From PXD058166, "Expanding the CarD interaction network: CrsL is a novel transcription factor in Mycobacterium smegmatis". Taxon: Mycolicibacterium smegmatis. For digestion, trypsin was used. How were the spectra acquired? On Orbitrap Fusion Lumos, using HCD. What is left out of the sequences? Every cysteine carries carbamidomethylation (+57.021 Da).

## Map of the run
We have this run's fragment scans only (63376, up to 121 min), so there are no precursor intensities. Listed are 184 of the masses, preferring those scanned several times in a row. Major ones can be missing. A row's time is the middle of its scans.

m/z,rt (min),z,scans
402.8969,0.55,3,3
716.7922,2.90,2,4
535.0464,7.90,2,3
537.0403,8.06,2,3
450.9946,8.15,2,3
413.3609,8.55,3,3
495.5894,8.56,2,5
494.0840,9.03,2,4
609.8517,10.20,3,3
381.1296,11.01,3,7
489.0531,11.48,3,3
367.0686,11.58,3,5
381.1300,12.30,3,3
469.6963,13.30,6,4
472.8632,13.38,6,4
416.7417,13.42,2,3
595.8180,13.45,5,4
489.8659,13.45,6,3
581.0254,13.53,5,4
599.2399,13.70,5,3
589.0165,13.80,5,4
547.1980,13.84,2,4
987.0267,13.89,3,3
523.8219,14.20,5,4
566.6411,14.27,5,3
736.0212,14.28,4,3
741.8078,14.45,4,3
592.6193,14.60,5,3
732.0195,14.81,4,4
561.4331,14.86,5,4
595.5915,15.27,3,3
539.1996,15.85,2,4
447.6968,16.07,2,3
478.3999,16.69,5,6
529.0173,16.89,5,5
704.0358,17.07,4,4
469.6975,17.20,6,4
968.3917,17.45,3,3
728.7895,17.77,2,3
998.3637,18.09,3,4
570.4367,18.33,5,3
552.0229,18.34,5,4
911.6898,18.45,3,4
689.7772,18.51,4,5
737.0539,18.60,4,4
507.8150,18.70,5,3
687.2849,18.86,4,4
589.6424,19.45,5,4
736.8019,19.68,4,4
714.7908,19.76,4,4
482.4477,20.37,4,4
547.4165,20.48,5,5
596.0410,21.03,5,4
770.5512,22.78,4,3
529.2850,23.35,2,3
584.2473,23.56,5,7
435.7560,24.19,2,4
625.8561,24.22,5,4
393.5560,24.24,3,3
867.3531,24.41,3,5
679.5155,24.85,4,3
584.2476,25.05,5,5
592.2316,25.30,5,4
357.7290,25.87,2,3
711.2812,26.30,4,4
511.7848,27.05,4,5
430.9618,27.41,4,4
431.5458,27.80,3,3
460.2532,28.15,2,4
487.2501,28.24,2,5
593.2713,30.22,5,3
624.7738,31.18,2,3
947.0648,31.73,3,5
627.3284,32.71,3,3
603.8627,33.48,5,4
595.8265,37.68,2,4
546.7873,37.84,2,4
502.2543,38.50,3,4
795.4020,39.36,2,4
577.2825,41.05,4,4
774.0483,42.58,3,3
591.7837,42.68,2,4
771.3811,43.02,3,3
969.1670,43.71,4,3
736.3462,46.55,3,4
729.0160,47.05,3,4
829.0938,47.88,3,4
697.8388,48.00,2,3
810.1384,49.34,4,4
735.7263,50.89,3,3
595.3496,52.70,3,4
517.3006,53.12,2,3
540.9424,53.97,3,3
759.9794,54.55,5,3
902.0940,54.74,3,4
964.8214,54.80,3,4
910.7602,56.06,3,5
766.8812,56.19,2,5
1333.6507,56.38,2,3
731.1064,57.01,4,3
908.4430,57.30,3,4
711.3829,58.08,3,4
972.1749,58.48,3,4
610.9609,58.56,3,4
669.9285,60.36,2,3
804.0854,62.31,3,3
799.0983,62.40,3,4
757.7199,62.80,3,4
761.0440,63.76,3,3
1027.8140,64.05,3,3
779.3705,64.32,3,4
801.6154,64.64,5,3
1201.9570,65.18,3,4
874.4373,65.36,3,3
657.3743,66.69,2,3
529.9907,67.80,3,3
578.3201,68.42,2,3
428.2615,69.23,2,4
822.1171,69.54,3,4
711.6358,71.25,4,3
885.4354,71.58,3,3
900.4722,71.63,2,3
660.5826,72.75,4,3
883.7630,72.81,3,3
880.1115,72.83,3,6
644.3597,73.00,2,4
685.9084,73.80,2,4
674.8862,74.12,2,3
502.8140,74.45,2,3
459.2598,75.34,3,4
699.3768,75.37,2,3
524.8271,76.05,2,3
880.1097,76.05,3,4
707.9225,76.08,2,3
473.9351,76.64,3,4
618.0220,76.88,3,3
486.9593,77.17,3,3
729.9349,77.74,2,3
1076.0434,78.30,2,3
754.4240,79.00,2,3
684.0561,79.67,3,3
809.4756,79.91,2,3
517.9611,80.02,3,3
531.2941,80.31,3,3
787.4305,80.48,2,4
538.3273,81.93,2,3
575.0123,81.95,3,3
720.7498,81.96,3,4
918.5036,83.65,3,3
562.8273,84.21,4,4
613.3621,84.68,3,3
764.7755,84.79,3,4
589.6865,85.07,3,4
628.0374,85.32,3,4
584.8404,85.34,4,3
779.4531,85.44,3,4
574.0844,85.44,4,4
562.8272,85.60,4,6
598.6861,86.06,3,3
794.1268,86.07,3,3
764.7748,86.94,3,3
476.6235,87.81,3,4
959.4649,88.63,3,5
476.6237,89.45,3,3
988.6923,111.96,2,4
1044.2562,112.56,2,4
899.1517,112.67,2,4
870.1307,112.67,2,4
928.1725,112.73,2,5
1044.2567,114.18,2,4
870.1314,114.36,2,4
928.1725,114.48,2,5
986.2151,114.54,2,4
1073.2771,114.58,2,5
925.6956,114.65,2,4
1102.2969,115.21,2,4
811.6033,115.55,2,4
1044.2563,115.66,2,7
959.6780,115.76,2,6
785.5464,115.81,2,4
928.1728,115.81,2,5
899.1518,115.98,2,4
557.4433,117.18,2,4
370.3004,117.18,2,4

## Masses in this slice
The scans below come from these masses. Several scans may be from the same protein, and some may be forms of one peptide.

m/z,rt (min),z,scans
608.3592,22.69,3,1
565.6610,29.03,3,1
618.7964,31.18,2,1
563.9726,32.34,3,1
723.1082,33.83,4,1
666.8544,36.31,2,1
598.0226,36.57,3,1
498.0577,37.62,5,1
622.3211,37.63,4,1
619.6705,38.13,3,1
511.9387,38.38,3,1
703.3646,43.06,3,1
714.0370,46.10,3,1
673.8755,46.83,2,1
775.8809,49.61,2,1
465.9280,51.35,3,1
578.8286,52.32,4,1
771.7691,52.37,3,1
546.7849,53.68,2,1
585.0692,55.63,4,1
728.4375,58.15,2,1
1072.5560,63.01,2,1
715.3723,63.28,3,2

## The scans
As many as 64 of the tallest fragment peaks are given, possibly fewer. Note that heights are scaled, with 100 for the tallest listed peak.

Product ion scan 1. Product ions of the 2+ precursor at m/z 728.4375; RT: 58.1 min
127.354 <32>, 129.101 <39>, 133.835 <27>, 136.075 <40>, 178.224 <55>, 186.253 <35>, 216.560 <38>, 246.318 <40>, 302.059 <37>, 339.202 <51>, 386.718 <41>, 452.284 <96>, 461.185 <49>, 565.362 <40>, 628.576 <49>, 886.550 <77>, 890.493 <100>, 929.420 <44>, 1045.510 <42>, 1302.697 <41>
Top candidate: LPLQIPM(+15.99)ITTALK as its M+1 isotope
Probability correct: 35%
Not ruled out: something else (65%)
Interpreted peaks:
  129.101 y1-H2O
  339.202 PLQ internal
  452.284 b4
  565.362 b5
  890.493 y8

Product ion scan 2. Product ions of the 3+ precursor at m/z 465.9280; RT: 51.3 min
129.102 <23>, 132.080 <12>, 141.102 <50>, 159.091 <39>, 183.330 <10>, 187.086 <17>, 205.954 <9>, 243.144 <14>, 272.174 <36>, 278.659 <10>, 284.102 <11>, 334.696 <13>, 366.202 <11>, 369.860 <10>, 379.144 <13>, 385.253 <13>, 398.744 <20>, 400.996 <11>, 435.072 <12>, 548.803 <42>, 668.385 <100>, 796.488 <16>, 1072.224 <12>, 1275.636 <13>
Top candidate: LWWNKPWPLR
Probability correct: 90%
Interpreted peaks:
  159.091 immonium W
  243.144 NK internal
  272.174 a2
  334.696 y5^2+
  366.202 y8^3+
  385.253 y3
  398.744 y6^2+
  548.803 y8^2+
  668.385 y5
  796.488 y6

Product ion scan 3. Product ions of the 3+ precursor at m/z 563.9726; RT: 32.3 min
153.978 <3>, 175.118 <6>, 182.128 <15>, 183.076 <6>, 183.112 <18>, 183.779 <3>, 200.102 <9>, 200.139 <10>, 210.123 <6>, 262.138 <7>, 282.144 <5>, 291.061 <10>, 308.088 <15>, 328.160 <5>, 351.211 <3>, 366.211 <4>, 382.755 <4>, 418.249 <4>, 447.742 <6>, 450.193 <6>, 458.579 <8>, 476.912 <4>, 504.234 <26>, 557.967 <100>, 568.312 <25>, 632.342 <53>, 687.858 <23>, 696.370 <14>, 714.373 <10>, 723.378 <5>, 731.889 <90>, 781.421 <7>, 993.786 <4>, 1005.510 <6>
Top candidate: QVAQQLQYAIESRR
Probability correct: 99%
Interpreted peaks:
  175.118 y1
  200.102 AQ internal
  200.139 a2
  210.123 b2-H2O
  282.144 b3-NH3
  328.160 AQQ internal
  366.211 y6^2+
  418.249 y3
  447.742 y7^2+
  557.967 p-H2O^3+
  568.312 y9^2+
  632.342 y10^2+
  687.858 y11-NH3^2+
  696.370 y11^2+
  723.378 y12-NH3^2+
  731.889 y12^2+
  781.421 y13^2+
  1005.510 y8-NH3

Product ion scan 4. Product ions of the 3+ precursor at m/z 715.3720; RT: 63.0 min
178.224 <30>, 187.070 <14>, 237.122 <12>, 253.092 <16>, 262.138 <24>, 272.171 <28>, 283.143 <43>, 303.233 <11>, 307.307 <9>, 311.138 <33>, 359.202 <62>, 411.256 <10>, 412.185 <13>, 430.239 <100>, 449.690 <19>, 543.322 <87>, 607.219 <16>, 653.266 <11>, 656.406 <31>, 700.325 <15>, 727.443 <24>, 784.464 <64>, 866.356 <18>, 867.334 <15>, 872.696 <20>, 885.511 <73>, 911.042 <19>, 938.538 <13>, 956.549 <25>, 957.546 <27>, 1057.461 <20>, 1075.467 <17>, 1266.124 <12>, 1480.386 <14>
Top candidate: FYTYASGVGELATGALLASPR
Probability correct: 99%
Interpreted peaks:
  187.070 GE internal
  272.171 y2
  283.143 a2
  311.138 b2
  359.202 y3
  412.185 b3
  430.239 y4
  543.322 y5
  656.406 y6
  727.443 y7
  784.464 y8
  885.511 y9
  938.538 y10-H2O
  956.549 y10
  957.546 y10 isotope
  1057.461 b10-H2O
  1075.467 b10

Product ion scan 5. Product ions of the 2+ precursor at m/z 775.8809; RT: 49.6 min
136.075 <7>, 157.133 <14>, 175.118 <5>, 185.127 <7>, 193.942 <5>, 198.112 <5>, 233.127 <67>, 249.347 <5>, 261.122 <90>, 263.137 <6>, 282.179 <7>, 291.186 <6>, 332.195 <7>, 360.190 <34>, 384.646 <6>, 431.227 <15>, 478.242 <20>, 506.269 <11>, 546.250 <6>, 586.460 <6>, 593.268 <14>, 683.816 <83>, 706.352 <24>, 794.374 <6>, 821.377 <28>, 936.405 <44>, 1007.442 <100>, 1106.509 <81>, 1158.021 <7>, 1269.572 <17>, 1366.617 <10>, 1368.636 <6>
Top candidate: ALPYVADDLDATMR
Probability correct: 99%
Interpreted peaks:
  136.075 immonium Y
  157.133 a2
  175.118 y1
  185.127 b2
  233.127 PY-CO internal
  261.122 PY internal
  263.137 YV internal
  282.179 b3
  360.190 PYV internal
  431.227 PYVA internal
  478.242 y4
  546.250 PYVAD internal
  593.268 y5
  683.816 y12^2+
  706.352 y6
  821.377 y7
  936.405 y8
  1007.442 y9
  1106.509 y10
  1269.572 y11
  1366.617 y12

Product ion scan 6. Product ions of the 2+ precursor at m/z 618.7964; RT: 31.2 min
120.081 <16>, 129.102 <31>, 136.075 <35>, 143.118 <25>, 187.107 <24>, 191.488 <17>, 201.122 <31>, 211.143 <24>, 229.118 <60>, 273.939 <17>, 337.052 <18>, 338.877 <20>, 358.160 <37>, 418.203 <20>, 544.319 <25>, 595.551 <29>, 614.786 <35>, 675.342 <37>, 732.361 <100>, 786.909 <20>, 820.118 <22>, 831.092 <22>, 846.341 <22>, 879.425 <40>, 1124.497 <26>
Top candidate: IDEFGGSLENR
Probability correct: 99%
Interpreted peaks:
  120.081 immonium F
  201.122 a2
  229.118 b2
  358.160 b3
  418.203 y3
  675.342 y6
  732.361 y7
  879.425 y8

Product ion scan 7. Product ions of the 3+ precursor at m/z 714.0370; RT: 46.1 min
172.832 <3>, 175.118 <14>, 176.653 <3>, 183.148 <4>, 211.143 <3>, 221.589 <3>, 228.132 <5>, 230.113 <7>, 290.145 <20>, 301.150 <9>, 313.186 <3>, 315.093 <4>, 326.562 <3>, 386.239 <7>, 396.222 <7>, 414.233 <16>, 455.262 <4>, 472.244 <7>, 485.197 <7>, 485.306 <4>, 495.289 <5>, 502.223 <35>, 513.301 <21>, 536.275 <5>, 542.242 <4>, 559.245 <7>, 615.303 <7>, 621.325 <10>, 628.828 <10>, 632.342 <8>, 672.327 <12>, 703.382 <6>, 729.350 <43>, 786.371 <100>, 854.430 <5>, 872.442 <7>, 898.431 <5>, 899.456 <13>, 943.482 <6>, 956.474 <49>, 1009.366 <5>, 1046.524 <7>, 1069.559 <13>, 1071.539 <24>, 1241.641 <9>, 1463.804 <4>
Top candidate: TGAALVGGSSAAQIGIGGGLPDDR
Probability correct: 99%
Interpreted peaks:
  175.118 y1
  183.148 LP-CO internal
  211.143 LP internal
  228.132 GIG internal
  230.113 b3
  290.145 y2
  301.150 b4
  313.186 AQI internal
  386.239 a5
  396.222 b5-H2O
  414.233 b5
  485.197 y4-NH3
  485.306 a6
  495.289 b6-H2O
  502.223 y4
  513.301 b6
  615.303 y5
  672.327 y6
  729.350 y7
  786.371 y8
  854.430 b11-H2O
  872.442 b11
  899.456 y9
  943.482 b12
  956.474 y10
  1069.559 y11
  1071.539 b13
  1241.641 b15

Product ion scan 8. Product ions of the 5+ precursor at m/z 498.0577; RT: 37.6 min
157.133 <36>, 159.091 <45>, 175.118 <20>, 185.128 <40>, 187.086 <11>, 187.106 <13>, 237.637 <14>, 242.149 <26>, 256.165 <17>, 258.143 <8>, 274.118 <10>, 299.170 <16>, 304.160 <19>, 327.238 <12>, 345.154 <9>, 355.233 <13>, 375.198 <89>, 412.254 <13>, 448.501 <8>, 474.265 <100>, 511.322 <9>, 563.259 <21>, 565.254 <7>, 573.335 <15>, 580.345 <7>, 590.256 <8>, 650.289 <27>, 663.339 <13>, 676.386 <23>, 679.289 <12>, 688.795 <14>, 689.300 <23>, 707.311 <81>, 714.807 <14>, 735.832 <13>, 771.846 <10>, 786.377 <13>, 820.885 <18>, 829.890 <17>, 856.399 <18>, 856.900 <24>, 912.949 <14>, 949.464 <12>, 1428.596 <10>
Top candidate: LAAVLPVHTHFDHAMDSAVVAER
Probability correct: 90%
Interpreted peaks:
  157.133 a2
  175.118 y1
  185.128 b2
  237.637 y4^2+
  256.165 b3
  258.143 SAV internal
  304.160 y2
  327.238 a4
  355.233 b4
  375.198 y3
  474.265 y4
  573.335 y5
  912.949 b17-H2O^2+
Looks chimeric with: LQGIVSWGSGCAQK (3+), giving b2 242.149, b3 299.170, b4 412.254, b5 511.322, y5 563.259, y6 650.289, y7 707.311

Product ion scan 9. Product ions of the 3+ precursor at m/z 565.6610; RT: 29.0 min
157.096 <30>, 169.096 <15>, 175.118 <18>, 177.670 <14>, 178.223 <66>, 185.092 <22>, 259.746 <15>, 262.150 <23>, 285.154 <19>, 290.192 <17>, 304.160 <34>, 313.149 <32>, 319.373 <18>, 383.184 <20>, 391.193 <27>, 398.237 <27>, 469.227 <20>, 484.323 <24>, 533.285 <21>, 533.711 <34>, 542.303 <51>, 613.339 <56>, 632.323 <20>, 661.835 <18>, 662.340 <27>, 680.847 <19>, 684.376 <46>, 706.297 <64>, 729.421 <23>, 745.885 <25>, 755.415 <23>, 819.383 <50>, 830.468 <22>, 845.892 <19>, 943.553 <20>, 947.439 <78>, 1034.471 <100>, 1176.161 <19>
Top candidate: VIKPVAGQFAAAGVNPR
Probability correct: 90%
Interpreted peaks:
  175.118 y1
  542.303 y5
  613.339 y6
  684.376 y7
  755.415 y8

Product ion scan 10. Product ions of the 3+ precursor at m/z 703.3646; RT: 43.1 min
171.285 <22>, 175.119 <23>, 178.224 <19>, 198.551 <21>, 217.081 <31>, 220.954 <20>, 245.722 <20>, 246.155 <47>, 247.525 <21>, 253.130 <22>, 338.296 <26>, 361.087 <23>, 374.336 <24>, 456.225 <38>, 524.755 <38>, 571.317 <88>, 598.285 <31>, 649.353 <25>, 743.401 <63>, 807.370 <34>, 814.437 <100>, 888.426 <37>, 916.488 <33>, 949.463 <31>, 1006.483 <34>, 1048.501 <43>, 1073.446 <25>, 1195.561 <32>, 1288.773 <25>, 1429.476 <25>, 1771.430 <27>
Top candidate: INHESPELAGFVATAPIDAR
Probability correct: 90%
Interpreted peaks:
  175.119 y1
  217.081 ES internal
  246.155 y2
  524.755 b10^2+
  571.317 y5
  598.285 b11^2+
  743.401 y7
  814.437 y8
  1048.501 b10
  1195.561 b11

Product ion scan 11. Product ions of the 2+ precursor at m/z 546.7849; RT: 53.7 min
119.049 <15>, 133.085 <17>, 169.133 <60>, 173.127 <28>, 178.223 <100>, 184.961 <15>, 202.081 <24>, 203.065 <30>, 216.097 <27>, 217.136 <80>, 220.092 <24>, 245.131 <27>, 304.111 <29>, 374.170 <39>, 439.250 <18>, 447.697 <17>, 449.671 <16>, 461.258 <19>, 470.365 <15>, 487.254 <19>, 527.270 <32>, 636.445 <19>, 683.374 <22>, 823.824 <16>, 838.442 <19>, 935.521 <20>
Top candidate: LMELTLATNS
Probability correct: 90%
Interpreted peaks:
  202.081 y2-H2O
  203.065 y2-NH3
  217.136 a2
  220.092 y2
  245.131 b2
  304.111 y3-NH3
  374.170 b3
  487.254 b4
  683.374 b6-H2O

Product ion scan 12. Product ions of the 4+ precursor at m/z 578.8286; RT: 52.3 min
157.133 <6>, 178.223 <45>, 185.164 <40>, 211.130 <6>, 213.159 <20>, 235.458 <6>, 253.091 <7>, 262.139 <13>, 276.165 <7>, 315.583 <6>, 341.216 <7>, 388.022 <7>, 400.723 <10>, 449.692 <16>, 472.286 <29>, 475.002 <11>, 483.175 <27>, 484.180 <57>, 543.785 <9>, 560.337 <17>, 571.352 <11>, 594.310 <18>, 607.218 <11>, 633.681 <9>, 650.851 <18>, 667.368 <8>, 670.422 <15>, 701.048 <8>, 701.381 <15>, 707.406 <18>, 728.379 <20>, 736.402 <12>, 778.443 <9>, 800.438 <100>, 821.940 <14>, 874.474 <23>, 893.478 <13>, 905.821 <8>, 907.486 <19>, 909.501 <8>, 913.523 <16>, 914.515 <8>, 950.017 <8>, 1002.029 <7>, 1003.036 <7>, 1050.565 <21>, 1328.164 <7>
Top candidate: VLTTLAAHDGVALHLPTLWQR
Probability correct: 90%
Interpreted peaks:
  185.164 a2
  213.159 b2
  341.216 GVAL internal
  400.723 y6^2+
  800.438 y6
  821.940 y14^2+
  913.523 y7
Looks chimeric with: IKDEELVEAFTALQK (3+), giving y5 560.337, y6 707.406, b6 728.379, y7 778.443, y8 907.486

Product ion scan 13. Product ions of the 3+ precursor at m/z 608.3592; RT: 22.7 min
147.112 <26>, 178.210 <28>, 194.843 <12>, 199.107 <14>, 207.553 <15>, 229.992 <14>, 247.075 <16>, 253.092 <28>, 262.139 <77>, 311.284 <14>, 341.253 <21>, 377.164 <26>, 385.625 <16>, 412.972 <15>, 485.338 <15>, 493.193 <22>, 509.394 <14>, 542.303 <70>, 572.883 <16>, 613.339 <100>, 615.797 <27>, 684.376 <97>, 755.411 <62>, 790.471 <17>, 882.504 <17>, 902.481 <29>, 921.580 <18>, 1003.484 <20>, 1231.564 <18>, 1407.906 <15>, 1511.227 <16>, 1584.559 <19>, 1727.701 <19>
Compared with scan 9, this peptide measures about 128.09 Da heavier. Recurring here: that scan's y5, y6, y7 and y8.
Top candidate: KVIKPVAGQFAAAGVNPR
Probability correct: 90%
Interpreted peaks:
  341.253 b3
  542.303 y5
  613.339 y6
  684.376 y7
  755.411 y8
  902.481 y9
  921.580 b9

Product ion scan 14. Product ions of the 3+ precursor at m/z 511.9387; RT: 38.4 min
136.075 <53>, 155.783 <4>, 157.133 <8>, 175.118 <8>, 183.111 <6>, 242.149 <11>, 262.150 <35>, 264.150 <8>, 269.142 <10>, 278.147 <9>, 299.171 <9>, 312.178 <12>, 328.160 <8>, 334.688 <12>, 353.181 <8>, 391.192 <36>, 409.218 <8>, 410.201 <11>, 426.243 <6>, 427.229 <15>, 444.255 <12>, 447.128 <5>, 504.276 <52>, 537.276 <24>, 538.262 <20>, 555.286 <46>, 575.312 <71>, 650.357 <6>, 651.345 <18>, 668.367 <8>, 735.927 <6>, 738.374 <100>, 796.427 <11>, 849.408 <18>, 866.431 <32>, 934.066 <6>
Top candidate: QVAQQLQYAIESR
Probability correct: 99%
Interpreted peaks:
  136.075 immonium Y
  175.118 y1
  242.149 QL internal
  262.150 y2
  299.171 b3
  328.160 AQQ internal
  391.192 y3
  409.218 b4-H2O
  410.201 b4-NH3
  427.229 b4
  504.276 y4
  537.276 b5-H2O
  538.262 b5-NH3
  555.286 b5
  575.312 y5
  650.357 b6-H2O
  651.345 b6-NH3
  668.367 b6
  738.374 y6
  796.427 b7
  849.408 y7-NH3
  866.431 y7

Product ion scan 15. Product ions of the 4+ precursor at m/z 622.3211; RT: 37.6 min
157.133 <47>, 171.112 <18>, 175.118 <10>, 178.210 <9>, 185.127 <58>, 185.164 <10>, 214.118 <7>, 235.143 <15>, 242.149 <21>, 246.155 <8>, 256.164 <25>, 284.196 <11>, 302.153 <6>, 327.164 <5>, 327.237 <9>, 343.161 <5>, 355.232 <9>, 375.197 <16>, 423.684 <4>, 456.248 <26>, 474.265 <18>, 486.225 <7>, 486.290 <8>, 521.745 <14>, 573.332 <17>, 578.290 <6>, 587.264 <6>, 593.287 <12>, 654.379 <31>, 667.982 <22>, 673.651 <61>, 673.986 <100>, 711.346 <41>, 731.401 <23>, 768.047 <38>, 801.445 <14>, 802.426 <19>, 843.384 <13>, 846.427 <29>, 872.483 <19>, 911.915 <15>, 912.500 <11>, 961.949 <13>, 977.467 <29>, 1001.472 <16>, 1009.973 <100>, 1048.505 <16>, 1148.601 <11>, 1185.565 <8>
The same neutral mass as scan 8, at another charge and at about the same time. The peaks in common include that scan's b2, b3, b4, y1, y3, y4 and y5.
Top candidate: LAAVLPVHTHFDHAMDSAVVAER
Probability correct: 99%
Interpreted peaks:
  157.133 a2
  171.112 AV internal
  175.118 y1
  185.127 b2
  242.149 AAV internal
  256.164 b3
  284.196 AVL internal
  327.237 a4
  355.232 b4
  375.197 y3
  474.265 y4
  573.332 y5
  593.287 y11^2+
  673.651 y18^3+
  673.986 y18^3+ isotope
  711.346 y19^3+
  731.401 y7
  768.047 y21^3+
  843.384 y15^2+
  846.427 y8
  911.915 y16^2+
  977.467 y9
  1009.973 y18^2+
  1048.505 y10
  1185.565 y11

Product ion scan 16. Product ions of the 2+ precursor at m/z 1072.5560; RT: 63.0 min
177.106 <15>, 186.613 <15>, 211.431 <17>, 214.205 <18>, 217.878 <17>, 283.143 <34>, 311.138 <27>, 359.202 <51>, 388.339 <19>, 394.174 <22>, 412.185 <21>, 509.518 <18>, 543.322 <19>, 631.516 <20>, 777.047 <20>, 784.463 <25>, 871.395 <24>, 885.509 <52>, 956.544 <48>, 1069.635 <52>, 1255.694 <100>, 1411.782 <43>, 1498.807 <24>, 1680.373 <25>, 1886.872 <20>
Same neutral mass as scan 4, in a different charge state and at about the same time. The peaks in common include scan 4's b2, b3, y3, y5, y8, y9 and y10.
Top candidate: FYTYASGVGELATGALLASPR
Probability correct: 99%
Interpreted peaks:
  283.143 a2
  311.138 b2
  359.202 y3
  394.174 b3-H2O
  412.185 b3
  543.322 y5
  784.463 y8
  871.395 b8-H2O
  885.509 y9
  956.544 y10
  1069.635 y11
  1255.694 y13
  1411.782 y15
  1498.807 y16

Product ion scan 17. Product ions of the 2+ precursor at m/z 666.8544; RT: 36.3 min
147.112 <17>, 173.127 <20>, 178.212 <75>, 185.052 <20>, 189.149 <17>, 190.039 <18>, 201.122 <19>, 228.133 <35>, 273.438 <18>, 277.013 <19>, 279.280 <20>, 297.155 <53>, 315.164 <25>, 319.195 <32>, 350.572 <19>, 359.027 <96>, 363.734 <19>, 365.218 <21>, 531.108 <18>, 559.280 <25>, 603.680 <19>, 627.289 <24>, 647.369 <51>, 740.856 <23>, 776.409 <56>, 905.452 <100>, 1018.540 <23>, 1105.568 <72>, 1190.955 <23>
Top candidate: GGISLEESLQTAK
Probability correct: 99%
Interpreted peaks:
  147.112 y1
  201.122 y2-NH3
  228.133 b3
  297.155 b4-H2O
  315.164 b4
  319.195 y3
  647.369 y6
  776.409 y7
  905.452 y8
  1018.540 y9
  1105.568 y10

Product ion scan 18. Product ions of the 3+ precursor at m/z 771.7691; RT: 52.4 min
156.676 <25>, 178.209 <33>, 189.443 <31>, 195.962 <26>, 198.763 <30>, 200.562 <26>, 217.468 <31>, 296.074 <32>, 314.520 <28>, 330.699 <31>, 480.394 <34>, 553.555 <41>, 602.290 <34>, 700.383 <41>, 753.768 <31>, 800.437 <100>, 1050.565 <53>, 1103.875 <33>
Top candidate: VLTTLAAHDGVALHLPTLWQR as its M+1 isotope
Probability correct: 60%
Not ruled out: something else (40%)
Interpreted peaks:
  700.383 b14^2+
  800.437 y6
  1050.565 y8

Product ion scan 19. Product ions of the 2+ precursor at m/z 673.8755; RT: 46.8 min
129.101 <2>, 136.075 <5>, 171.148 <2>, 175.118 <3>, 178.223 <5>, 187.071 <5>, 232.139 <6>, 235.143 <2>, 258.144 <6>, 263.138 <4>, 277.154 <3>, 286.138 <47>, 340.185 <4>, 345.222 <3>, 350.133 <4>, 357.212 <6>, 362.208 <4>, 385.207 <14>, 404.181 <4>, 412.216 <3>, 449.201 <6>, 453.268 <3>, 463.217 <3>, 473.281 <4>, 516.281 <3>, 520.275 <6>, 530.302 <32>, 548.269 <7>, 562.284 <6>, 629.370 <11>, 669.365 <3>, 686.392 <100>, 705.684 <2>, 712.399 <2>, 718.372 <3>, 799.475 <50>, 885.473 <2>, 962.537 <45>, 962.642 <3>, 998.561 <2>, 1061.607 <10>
Top candidate: ADVVYLGVGQLGR
Probability correct: 99%
Interpreted peaks:
  136.075 immonium Y
  175.118 y1
  187.071 b2
  232.139 y2
  235.143 VY-CO internal
  258.144 a3
  263.138 VY internal
  277.154 YL internal
  286.138 b3
  345.222 y3
  357.212 a4
  362.208 VVY internal
  385.207 b4
  473.281 y4
  520.275 a5
  530.302 y5
  548.269 b5
  629.370 y6
  669.365 y7-NH3
  686.392 y7
  718.372 b7
  799.475 y8
  962.537 y9
  1061.607 y10

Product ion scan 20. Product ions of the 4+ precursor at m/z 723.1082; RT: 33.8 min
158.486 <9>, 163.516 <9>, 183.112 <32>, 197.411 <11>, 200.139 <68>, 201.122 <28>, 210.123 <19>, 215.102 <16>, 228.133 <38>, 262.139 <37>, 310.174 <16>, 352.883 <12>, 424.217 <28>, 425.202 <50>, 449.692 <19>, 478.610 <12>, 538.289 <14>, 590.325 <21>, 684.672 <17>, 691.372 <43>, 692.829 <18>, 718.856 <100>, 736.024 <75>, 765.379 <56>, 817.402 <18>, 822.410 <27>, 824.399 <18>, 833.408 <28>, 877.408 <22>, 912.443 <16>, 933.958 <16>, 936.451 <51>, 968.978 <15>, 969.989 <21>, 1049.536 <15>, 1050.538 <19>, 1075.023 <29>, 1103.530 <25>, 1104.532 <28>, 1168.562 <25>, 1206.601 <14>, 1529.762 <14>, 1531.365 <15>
Top candidate: QVVDIEGPDATVHPTSGHLNMTTVSQR
Probability correct: 90%
Interpreted peaks:
  183.112 TV-H2O internal
  200.139 a2
  201.122 TV internal
  210.123 b2-H2O
  215.102 VD internal
  228.133 b2
  310.174 b3-NH3
  424.217 b4-H2O
  425.202 b4-NH3
  538.289 b5-NH3
  590.325 y5
  684.672 y19^3+
  691.372 y6
  718.856 p-NH3^4+
  736.024 y21^3+
  822.410 y7
  824.399 y15-H2O^2+
  833.408 y15^2+
  936.451 y8
  968.978 y18^2+
  1049.536 y9
  1050.538 y9 isotope
  1075.023 y20^2+
  1103.530 y21^2+
  1206.601 b12-H2O

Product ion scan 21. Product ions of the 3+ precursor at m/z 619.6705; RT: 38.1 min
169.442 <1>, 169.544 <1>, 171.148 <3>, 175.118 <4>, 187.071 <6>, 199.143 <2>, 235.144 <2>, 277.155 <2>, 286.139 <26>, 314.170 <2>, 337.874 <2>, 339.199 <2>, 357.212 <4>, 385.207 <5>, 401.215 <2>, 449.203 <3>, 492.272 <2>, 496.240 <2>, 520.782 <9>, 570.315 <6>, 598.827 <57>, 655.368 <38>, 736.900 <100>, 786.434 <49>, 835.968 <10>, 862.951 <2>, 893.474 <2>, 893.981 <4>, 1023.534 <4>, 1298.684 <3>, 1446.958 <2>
Relative to scan 19, this peptide measures about 510.25 Da heavier. Shared peaks include that scan's b2, b3, b4 and y1.
Top candidate: ADVVYLGVGQLGRQPER
Probability correct: 99%
Interpreted peaks:
  171.148 VV-CO internal
  175.118 y1
  187.071 b2
  199.143 VV internal
  277.155 YL internal
  286.139 b3
  314.170 DVV internal
  357.212 a4
  385.207 b4
  401.215 y3
  492.272 y8^2+
  520.782 y9^2+
  570.315 y10^2+
  598.827 y11^2+
  655.368 y12^2+
  736.900 y13^2+
  786.434 y14^2+
  835.968 y15^2+
  893.474 y16^2+
  893.981 y16^2+ isotope
  1023.534 y9-NH3

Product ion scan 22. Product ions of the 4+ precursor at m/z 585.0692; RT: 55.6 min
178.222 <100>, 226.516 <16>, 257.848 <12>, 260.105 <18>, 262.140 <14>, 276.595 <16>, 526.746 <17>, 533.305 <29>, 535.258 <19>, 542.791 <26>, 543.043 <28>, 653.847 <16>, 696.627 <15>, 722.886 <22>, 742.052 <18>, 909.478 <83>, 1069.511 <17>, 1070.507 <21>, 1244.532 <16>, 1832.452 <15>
Top candidate: no reliable match

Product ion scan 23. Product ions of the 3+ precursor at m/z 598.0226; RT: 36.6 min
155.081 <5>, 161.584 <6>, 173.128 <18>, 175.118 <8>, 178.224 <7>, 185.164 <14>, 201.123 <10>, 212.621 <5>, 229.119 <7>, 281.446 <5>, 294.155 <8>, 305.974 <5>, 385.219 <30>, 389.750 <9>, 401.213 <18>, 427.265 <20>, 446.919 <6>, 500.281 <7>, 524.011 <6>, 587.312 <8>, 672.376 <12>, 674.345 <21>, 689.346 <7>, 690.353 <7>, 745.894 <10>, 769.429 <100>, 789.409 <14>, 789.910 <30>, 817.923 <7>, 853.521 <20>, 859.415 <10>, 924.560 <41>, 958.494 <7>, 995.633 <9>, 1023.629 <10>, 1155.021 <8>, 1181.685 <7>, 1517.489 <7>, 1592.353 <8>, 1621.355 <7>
Top candidate: RVLIVGSAGAVPGALAGQR
Probability correct: 90%
Interpreted peaks:
  155.081 PG internal
  175.118 y1
  385.219 y8^2+
  389.750 b8-H2O^2+
  427.265 b9^2+
  672.376 y7
  769.429 y8
  853.521 b9
  924.560 b10
  995.633 a11
  1023.629 b11

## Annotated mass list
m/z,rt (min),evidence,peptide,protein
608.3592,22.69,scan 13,KVIKPVAGQFAAAGVNPR,rplC
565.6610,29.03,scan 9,VIKPVAGQFAAAGVNPR,rplC
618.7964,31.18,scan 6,IDEFGGSLENR,NADH:flavin oxidoreductase/nadh oxidase (A0QSY4)
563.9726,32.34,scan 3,QVAQQLQYAIESRR,LprC protein (A0R269)
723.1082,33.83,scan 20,QVVDIEGPDATVHPTSGHLNMTTVSQR,endopeptidase La (A0QTT6)
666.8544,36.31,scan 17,GGISLEESLQTAK,NADH:flavin oxidoreductase/nadh oxidase (A0QSY4)
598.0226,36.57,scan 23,RVLIVGSAGAVPGALAGQR,Metallo-beta-lactamase superfamily protein (A0R555)
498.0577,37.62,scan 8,LAAVLPVHTHFDHAMDSAVVAER,Metallo-beta-lactamase superfamily protein (A0R555)
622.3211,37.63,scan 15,LAAVLPVHTHFDHAMDSAVVAER,Metallo-beta-lactamase superfamily protein (A0R555)
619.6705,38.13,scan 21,ADVVYLGVGQLGRQPER,Metallo-beta-lactamase superfamily protein (A0R555)
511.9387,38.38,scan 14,QVAQQLQYAIESR,LprC protein (A0R269)
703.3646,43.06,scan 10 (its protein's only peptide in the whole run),INHESPELAGFVATAPIDAR,Transcriptional regulatory protein (Possibly TetR-family) (I7G4A8) (rests on one peptide)
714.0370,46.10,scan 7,TGAALVGGSSAAQIGIGGGLPDDR,Metallo-beta-lactamase superfamily protein (A0R555)
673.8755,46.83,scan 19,ADVVYLGVGQLGR,Metallo-beta-lactamase superfamily protein (A0R555)
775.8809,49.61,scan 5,ALPYVADDLDATMR,Metallo-beta-lactamase superfamily protein (A0R555)
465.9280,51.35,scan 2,LWWNKPWPLR,Membrane protein (A0QTS2)
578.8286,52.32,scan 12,VLTTLAAHDGVALHLPTLWQR,Metallo-beta-lactamase superfamily protein (A0R555)
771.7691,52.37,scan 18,VLTTLAAHDGVALHLPTLWQR as its M+1 isotope (uncertain),"Metallo-beta-lactamase superfamily protein (A0R555), if the peptide is right"
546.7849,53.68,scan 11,LMELTLATNS,LprC protein (A0R269)
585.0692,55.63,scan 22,no label,-
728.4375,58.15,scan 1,LPLQIPM(+15.99)ITTALK as its M+1 isotope (only a guess),"Membrane protein (A0QTS2), if the peptide is right"
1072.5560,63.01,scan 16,FYTYASGVGELATGALLASPR,Membrane protein (A0QTS2)
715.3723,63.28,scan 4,FYTYASGVGELATGALLASPR,Membrane protein (A0QTS2)

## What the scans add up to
- Scans 2, 4 and 16: 2 peptides of Membrane protein (MSMEG_1944, A0QTS2). These scans cover residues 50-70 and 96-105 of its 129 residues. Scan 1 may belong here too.
- Scans 3, 11 and 14: 3 peptides of LprC protein (MSMEG_5005, A0R269). These scans cover residues 116-129 and 177-186 of its 186 residues.
- Scans 5, 7, 8, 12, 15, 19, 21 and 23: 7 peptides of Metallo-beta-lactamase superfamily protein (MSMEG_6071, A0R555). These scans cover residues 85-131, 196-231 and 267-301 of its 314 residues. Scan 18 may belong here too.
- Scans 6 and 17: 2 peptides of NADH:flavin oxidoreductase/nadh oxidase (MSMEG_1645, A0QSY4). These scans cover residues 189-199 and 235-247 of its 406 residues.
- Scans 9 and 13: 2 peptides of Large ribosomal subunit protein uL3 (rplC, A0QSD1). These scans cover residues 61-78 of its 217 residues.